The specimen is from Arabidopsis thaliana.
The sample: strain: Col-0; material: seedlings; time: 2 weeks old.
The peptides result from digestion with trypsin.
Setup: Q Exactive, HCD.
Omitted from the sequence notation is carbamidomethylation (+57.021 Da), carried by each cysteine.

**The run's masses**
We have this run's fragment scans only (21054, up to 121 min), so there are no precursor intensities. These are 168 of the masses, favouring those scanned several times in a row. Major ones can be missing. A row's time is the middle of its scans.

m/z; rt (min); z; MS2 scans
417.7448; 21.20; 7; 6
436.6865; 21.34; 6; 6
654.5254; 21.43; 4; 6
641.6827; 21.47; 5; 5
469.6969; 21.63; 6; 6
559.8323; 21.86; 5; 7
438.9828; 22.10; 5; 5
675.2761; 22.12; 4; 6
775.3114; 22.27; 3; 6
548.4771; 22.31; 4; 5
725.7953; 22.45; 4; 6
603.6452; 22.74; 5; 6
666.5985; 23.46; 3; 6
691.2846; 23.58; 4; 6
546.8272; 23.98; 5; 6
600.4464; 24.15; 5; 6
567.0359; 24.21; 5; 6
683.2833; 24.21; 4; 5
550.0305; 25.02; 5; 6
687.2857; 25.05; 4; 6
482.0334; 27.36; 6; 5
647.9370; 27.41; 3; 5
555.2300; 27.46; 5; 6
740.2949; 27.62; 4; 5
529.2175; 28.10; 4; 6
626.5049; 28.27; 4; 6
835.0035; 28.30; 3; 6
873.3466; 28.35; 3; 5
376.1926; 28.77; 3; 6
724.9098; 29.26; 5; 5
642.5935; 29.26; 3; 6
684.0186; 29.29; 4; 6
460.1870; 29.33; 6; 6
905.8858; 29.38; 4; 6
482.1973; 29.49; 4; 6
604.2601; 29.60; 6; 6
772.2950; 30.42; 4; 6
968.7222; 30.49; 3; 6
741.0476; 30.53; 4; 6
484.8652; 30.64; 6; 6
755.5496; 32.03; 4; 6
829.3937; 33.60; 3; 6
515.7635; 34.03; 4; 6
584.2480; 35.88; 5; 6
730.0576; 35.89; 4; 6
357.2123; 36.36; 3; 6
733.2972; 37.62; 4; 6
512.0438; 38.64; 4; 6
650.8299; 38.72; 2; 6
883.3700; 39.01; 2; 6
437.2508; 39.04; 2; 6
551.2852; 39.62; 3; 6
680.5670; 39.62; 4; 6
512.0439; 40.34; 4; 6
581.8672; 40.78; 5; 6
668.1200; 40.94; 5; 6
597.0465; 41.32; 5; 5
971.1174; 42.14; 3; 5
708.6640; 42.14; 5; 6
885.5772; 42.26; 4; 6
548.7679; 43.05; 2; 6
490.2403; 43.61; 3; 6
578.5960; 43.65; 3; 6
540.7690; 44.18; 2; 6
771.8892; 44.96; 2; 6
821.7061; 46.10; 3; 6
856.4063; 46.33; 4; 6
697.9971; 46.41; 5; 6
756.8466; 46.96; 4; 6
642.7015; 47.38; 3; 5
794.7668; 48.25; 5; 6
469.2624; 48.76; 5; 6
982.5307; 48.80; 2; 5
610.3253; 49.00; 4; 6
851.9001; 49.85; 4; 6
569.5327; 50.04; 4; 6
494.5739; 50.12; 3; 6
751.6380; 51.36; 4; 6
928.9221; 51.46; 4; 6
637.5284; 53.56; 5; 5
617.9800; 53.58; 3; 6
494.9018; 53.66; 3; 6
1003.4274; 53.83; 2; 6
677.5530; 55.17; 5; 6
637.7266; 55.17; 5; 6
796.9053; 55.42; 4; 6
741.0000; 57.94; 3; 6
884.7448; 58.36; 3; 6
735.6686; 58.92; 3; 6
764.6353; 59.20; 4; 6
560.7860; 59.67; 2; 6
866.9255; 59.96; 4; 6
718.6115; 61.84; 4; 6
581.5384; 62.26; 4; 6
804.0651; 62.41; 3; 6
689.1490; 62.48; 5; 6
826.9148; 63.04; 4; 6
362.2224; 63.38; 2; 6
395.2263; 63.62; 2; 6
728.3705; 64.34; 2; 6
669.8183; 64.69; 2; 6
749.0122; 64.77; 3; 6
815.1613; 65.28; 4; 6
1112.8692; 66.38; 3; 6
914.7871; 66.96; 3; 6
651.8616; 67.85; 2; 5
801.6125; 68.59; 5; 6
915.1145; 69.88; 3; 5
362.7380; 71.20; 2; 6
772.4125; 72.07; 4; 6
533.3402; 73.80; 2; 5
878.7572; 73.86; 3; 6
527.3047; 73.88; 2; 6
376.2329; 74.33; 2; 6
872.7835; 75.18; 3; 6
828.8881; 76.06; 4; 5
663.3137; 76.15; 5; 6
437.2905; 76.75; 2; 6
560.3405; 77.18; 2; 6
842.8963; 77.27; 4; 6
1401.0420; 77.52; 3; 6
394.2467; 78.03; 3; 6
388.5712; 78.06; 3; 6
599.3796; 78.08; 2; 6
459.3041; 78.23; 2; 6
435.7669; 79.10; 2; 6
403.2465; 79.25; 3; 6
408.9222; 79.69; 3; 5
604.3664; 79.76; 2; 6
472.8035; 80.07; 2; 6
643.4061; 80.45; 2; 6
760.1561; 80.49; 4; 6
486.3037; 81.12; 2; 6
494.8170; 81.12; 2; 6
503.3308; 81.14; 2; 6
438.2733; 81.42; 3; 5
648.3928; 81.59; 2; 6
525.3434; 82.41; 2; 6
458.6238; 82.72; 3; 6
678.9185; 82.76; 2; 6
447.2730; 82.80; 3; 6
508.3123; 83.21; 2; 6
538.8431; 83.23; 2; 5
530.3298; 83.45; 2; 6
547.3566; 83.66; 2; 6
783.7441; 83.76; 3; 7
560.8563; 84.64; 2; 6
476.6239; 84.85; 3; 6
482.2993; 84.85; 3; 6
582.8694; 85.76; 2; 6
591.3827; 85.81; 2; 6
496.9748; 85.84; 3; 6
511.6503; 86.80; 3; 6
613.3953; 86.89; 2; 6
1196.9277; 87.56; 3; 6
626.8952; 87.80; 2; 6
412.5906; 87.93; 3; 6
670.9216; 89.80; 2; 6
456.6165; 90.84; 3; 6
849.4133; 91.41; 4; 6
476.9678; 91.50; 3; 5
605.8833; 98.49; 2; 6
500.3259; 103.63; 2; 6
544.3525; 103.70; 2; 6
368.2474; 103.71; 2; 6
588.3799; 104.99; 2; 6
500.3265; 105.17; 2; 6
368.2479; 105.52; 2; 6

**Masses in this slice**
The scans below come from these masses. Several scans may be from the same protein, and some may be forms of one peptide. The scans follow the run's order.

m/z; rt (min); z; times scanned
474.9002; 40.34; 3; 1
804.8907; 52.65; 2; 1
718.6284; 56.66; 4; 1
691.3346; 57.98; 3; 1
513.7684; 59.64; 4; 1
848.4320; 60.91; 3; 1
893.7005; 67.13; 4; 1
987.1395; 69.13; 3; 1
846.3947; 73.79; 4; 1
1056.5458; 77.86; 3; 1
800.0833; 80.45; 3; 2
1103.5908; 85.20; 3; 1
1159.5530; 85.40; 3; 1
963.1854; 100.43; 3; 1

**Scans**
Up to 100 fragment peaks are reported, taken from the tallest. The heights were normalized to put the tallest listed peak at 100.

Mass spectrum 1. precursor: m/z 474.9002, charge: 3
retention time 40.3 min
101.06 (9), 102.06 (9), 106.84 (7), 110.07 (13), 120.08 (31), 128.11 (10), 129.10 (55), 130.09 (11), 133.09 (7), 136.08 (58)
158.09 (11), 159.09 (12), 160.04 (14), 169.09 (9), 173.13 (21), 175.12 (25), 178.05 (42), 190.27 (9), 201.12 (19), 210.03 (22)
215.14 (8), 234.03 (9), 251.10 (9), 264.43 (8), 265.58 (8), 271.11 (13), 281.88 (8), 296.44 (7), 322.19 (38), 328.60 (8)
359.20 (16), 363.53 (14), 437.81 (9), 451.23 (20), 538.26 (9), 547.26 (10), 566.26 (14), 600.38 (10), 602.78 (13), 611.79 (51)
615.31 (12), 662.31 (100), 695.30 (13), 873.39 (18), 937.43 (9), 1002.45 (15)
Peak annotations: 662.31 -> y10++ | 611.79 -> y9++ | 322.19 -> y2 | 120.08 -> F immonium | 175.12 -> y1 | 173.13 -> a2 | 451.23 -> y3 | 201.12 -> b2 | 566.26 -> y4 | 602.78 -> y9-H2O++ | 695.30 -> y5 | 615.31 -> b5 | 158.09 -> y1-NH3 | 547.26 -> y8++ | 937.43 -> y7 | 102.06 -> E immonium | 538.26 -> y8-H2O++
Match: VTERELEDEFR (confident)

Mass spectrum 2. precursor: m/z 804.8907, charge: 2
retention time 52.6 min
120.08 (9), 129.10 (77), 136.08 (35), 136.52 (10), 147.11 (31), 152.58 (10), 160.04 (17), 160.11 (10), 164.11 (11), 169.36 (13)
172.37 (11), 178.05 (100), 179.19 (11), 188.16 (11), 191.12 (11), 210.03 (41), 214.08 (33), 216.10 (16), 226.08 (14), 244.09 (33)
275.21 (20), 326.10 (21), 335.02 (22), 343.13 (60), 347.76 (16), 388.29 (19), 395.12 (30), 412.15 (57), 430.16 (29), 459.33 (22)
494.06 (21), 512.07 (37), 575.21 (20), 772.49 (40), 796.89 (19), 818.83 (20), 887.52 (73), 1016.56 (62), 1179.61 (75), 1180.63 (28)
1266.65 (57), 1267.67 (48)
Peak annotations: 129.10 -> y1-H2O | 1179.61 -> y10 | 887.52 -> y8 | 1016.56 -> y9 | 343.13 -> b3 | 1266.65 -> y11 | 412.15 -> b4-H2O | 772.49 -> y7 | 136.08 -> Y immonium | 214.08 -> b2 | 244.09 -> NE internal | 147.11 -> y1 | 430.16 -> b4 | 459.33 -> y4 | 326.10 -> b3-NH3 | 575.21 -> b5-H2O | 275.21 -> y2 | 388.29 -> y3 | 216.10 -> NE-CO internal | 226.08 -> NE-H2O internal
Match: [Acetyl]-GNESYEDAIEALKK (confident)

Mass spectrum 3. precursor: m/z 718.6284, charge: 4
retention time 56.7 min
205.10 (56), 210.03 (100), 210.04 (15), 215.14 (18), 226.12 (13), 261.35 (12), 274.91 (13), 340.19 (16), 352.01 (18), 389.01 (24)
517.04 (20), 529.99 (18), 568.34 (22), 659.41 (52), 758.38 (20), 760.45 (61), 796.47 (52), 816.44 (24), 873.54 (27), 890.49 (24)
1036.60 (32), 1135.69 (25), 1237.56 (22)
Peak annotations: 760.45 -> y7 | 205.10 -> a2 | 659.41 -> y6 | 1036.60 -> y9 | 873.54 -> y8 | 568.34 -> y10++ | 215.14 -> LT internal
Match: TMDSTSLTSEKLELAEVYLTPSKTVK (tentative)

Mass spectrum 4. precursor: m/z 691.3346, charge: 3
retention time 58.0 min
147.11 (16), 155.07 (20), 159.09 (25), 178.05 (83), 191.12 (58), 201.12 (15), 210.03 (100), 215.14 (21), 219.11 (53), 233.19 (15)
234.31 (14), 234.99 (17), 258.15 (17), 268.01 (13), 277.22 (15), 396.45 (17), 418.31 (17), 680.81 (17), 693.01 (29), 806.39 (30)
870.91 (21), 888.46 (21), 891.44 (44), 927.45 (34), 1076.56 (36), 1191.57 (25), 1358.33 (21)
Peak annotations: 191.12 -> a2 | 219.11 -> b2 | 891.44 -> y8 | 1076.56 -> y10 | 927.45 -> y16++ | 806.39 -> y14++ | 159.09 -> W immonium | 870.91 -> y15++ | 258.15 -> y2-NH3 | 147.11 -> y1
Match: FALESFWDGKSTAEDLQK (fairly confident)

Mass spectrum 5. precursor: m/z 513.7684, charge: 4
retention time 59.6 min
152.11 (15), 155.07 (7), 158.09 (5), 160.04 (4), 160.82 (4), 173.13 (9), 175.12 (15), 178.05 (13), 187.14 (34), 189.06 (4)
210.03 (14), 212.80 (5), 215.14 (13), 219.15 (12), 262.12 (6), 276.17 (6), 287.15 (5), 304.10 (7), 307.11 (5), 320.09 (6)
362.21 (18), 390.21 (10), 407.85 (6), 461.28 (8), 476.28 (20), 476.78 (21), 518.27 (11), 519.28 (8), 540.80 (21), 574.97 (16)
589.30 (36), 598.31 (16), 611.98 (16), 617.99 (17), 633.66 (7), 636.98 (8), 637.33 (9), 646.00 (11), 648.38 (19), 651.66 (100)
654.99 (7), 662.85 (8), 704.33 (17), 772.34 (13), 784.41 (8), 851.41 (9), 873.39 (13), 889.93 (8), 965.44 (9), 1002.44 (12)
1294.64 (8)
Peak annotations: 651.66 -> y16+++ | 589.30 -> y10-H2O++ | 540.80 -> y9++ | 476.78 -> y8++ M+1 | 476.28 -> y8++ | 648.38 -> y6 | 617.99 -> y15+++ | 598.31 -> y10++ | 574.97 -> y14+++ | 175.12 -> y1 | 173.13 -> a2 | 889.93 -> b15++ | 158.09 -> y1-NH3
Match: VTERELEDEFRAFGVVR (confident)
Looks chimeric with: TLFVINFDAQNTR, 3+, precursor 513.60. Ions: 215.14 -> b2 | 276.17 -> y2 | 362.21 -> b3 | 390.21 -> y3 | 518.27 -> y4 | 704.33 -> y6 | 965.44 -> y8

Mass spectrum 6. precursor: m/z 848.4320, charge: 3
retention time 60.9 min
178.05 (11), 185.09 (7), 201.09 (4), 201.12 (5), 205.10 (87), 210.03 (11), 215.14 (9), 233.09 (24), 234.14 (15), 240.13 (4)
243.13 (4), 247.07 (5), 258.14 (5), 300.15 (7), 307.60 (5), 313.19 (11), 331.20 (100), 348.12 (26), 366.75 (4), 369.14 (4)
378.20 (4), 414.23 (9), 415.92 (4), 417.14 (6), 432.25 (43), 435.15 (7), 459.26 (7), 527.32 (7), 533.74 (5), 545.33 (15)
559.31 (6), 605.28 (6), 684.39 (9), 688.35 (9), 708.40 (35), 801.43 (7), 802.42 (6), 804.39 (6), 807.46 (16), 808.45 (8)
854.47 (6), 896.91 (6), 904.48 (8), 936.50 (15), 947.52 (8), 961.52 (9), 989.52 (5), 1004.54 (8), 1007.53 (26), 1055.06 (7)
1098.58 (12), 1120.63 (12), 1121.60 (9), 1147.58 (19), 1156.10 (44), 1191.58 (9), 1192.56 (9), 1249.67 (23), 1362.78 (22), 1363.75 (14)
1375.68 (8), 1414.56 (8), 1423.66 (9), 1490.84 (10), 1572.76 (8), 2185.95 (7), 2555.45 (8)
Peak annotations: 331.20 -> y3 | 205.10 -> a2 | 1156.10 -> y21++ | 432.25 -> y4 | 708.40 -> y6 | 348.12 -> b3 | 1007.53 -> y9 | 233.09 -> b2 | 1249.67 -> y11 | 1147.58 -> y21-NH3++ | 807.46 -> y7 | 936.50 -> y8 | 234.14 -> y2 | 545.33 -> y5 | 1098.58 -> y20++ | 1120.63 -> y10 | 313.19 -> y3-H2O | 1490.84 -> y13 | 215.14 -> LT internal | 414.23 -> y4-H2O | 1423.66 -> b13 | 1004.54 -> y18++ | 904.48 -> y16++ | 435.15 -> b4 | 185.09 -> PS internal | 300.15 -> AEV internal | 1055.06 -> y19++ | 801.43 -> y14-H2O++ | 527.32 -> y5-H2O | 804.39 -> b15++ | 417.14 -> b4-H2O | 989.52 -> y9-H2O | 258.14 -> EK internal | 247.07 -> MD internal | 201.12 -> SL internal | 243.13 -> LE internal | 201.09 -> AE internal | 378.20 -> YLT internal | 240.13 -> EK-H2O internal
Match: TMDSTSLTSEKLELAEVYLTPSK (confident)

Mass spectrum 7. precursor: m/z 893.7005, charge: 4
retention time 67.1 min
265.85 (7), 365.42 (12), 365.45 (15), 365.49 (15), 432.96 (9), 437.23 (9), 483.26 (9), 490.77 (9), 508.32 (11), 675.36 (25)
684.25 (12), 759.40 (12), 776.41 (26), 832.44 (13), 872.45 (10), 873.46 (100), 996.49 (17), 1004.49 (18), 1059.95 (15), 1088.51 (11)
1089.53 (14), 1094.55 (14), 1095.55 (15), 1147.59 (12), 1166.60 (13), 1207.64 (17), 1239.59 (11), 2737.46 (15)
Peak annotations: 873.46 -> y9 | 776.41 -> y8 | 675.36 -> y7 | 1004.49 -> y10 | 1207.64 -> b10 | 1094.55 -> b9 | 1089.53 -> b18++ | 832.44 -> b7 | 437.23 -> y9++ | 483.26 -> PKEQ internal
Match: KAQVEEFYVITWNSPKEQIFEMPTGGAAIMR as its M+1 isotope (fairly confident)

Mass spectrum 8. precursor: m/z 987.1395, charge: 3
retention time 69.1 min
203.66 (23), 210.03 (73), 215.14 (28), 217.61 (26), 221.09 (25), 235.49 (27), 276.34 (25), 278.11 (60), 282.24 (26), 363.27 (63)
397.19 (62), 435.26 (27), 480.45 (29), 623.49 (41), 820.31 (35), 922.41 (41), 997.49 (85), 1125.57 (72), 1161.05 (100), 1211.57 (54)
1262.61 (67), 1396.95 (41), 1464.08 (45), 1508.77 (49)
Peak annotations: 1161.05 -> y21++ | 997.49 -> y9 | 1125.57 -> y10 | 1262.61 -> y11 | 278.11 -> b3 | 1211.57 -> y22++ | 1508.77 -> y13 | 215.14 -> IT internal | 221.09 -> b2
Match: GYGFITPDDGSVELFVHQSSIVSEGYR (fairly confident)

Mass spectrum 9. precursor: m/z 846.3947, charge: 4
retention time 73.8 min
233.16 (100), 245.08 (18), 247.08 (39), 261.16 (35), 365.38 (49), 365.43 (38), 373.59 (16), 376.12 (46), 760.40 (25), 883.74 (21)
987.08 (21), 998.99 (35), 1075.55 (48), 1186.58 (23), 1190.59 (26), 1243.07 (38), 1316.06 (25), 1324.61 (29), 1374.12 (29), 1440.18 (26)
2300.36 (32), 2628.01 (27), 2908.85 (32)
Peak annotations: 233.16 -> a2 | 1075.55 -> y9 | 376.12 -> MDE internal | 247.08 -> MD internal | 1243.07 -> y20++ | 261.16 -> b2 | 998.99 -> y16++ | 1324.61 -> y21++ | 1190.59 -> y10 | 760.40 -> y6 | 245.08 -> DE internal
Match: FIMDEVYDMELYEWTKVDISDEAQKER (fairly confident)

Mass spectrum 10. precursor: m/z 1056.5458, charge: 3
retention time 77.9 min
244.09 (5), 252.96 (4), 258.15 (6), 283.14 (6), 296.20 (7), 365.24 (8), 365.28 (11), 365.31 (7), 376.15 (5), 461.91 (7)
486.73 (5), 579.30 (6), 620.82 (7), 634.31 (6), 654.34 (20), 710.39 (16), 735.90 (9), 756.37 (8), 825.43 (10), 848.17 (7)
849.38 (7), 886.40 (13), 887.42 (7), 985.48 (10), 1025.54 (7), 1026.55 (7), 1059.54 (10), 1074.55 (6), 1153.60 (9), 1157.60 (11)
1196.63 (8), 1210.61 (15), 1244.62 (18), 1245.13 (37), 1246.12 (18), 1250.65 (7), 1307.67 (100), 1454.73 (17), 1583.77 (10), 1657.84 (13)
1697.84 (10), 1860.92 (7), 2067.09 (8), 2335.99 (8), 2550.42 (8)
Peak annotations: 1307.67 -> y12 | 654.34 -> y12++ | 1454.73 -> y13 | 710.39 -> y6 | 1210.61 -> y11 | 1157.60 -> b10 | 825.43 -> y7 | 1697.84 -> y15 | 735.90 -> b13++ | 1153.60 -> y10 | 1860.92 -> b16 | 1025.54 -> y9 | 620.82 -> b11-H2O++ | 283.14 -> PGQ internal | 579.30 -> b10++ | 244.09 -> DQ internal
Match: TDKIKDEDIVTLVDQFPGQSIDFFGALR (fairly confident)

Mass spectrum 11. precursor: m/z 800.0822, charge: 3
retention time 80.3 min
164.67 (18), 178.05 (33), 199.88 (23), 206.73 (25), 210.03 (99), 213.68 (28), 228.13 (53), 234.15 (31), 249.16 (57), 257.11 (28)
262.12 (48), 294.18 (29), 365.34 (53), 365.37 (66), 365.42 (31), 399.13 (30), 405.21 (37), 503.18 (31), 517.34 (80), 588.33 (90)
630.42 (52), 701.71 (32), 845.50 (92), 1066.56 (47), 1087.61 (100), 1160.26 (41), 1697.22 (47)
Peak annotations: 1087.61 -> y12 | 845.50 -> y9 | 517.34 -> y5 | 249.16 -> a2 | 630.42 -> y6 | 405.21 -> b3 | 234.15 -> y2
Match: LYQVEYAMEAIGNAGSAIGILSK (fairly confident)

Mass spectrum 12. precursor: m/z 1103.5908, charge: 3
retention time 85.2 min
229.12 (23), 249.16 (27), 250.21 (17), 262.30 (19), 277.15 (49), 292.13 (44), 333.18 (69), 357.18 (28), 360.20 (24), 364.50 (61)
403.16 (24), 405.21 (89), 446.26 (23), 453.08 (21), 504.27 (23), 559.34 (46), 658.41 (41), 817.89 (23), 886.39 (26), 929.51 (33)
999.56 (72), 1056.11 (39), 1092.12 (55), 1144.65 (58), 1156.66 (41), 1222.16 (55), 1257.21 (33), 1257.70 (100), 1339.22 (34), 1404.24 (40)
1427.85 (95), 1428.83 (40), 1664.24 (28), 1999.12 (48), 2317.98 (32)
Against scan 11, the neutral mass is about 910.53 Da heavier. Shared peaks include that scan's b3. Moved by the same mass: that scan's y2 to 1144.65 (y11 here), y5 to 1427.85 (y14 here).
Peak annotations: 1427.85 -> y14 | 405.21 -> b3 | 999.56 -> y21++ | 333.18 -> y3 | 1144.65 -> y11 | 277.15 -> b2 | 559.34 -> y5 | 292.13 -> YQ internal | 658.41 -> y6 | 1056.11 -> y22++ | 1257.21 -> y26++ | 929.51 -> y9 | 249.16 -> a2 | 403.16 -> AMEA internal | 229.12 -> VE internal | 504.27 -> b4 | 446.26 -> y4
Match: LYQVEYAMEAIGNAGSAIGILSKDGVVLIGEK (fairly confident)

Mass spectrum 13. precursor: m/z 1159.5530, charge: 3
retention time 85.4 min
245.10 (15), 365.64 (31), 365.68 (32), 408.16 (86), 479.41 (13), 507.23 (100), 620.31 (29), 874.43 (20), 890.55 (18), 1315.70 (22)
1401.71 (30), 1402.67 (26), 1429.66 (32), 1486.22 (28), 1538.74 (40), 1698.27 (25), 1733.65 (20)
Peak annotations: 507.23 -> b4 | 408.16 -> b3 | 1538.74 -> y14 | 1401.71 -> y13 | 620.31 -> b5 | 874.43 -> y8 | 245.10 -> b2
Match: [Acetyl]-AMYVIYESSSGYGLFEVHGLDEIGQNTEAVR (tentative)

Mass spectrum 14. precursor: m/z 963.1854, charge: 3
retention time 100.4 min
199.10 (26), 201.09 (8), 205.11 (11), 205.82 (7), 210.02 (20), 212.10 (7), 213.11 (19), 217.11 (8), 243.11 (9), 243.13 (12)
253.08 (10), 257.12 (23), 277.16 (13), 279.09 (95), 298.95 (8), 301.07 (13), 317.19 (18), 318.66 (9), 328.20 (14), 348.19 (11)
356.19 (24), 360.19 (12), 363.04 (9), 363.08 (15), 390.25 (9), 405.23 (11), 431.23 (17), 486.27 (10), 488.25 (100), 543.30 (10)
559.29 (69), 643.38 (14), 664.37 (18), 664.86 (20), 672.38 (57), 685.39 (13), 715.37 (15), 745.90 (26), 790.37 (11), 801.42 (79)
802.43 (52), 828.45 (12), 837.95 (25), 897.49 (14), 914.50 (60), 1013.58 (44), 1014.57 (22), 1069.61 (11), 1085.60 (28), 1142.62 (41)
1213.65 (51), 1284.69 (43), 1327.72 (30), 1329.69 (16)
Peak annotations: 488.25 -> y5 | 801.42 -> y8 | 559.29 -> y6 | 914.50 -> y9 | 672.38 -> y7 | 1213.65 -> y12 | 1284.69 -> y13 | 1142.62 -> y11 | 1327.72 -> b14 | 1085.60 -> b12 | 356.19 -> b5 | 257.12 -> NAA internal | 317.19 -> y3 | 431.23 -> y4 | 715.37 -> b8 | 897.49 -> b10-H2O | 328.20 -> a5 | 277.16 -> YL internal | 360.19 -> PVY internal | 828.45 -> b9 | 243.13 -> LE internal | 348.19 -> YLA internal | 243.11 -> AGN internal | 201.09 -> AE internal
Match: VGAGAPVYLSAVLEYLAAEVLELAGNAAR (confident)

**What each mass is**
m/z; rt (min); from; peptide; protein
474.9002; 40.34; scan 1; VTERELEDEFR; RSZ22 (or a close relative)
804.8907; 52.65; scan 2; [Acetyl]-GNESYEDAIEALKK; BCA2
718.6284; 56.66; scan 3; TMDSTSLTSEKLELAEVYLTPSKTVK (uncertain); PAC1, if the peptide is right
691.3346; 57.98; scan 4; FALESFWDGKSTAEDLQK; MS1
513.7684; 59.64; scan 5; VTERELEDEFRAFGVVR; RSZ22
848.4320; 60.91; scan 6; TMDSTSLTSEKLELAEVYLTPSK; PAC1
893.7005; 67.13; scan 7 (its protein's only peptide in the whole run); KAQVEEFYVITWNSPKEQIFEMPTGGAAIMR as its M+1 isotope; psaD1 (or a close relative) (rests on one peptide)
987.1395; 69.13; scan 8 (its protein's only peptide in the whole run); GYGFITPDDGSVELFVHQSSIVSEGYR; CSP1 (rests on one peptide)
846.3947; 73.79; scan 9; FIMDEVYDMELYEWTKVDISDEAQKER; At1g57720 (or a close relative)
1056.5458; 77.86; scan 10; TDKIKDEDIVTLVDQFPGQSIDFFGALR; RCA
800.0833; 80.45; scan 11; LYQVEYAMEAIGNAGSAIGILSK; PAC1
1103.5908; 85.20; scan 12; LYQVEYAMEAIGNAGSAIGILSKDGVVLIGEK; PAC1
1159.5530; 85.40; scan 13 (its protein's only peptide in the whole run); [Acetyl]-AMYVIYESSSGYGLFEVHGLDEIGQNTEAVR (uncertain); Nucleolar protein 56 (A0A178WNA8), if the peptide is right (rests on one peptide)
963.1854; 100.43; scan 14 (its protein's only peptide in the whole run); VGAGAPVYLSAVLEYLAAEVLELAGNAAR; At1g08880 (or a close relative) (rests on one peptide)

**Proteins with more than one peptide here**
- Scans 1 and 5: 2 peptides of Serine/arginine-rich splicing factor RSZ22 (RSZ22, O81126). These scans cover residues 13-29 of its 200 residues. 1 of the peptides could also come from a close relative.
- Scans 6, 11 and 12: 3 peptides of Proteasome subunit alpha type-4-A (PAC1, O81148). These scans cover residues 18-49 and 199-221 of its 250 residues. Scan 3 may belong here too.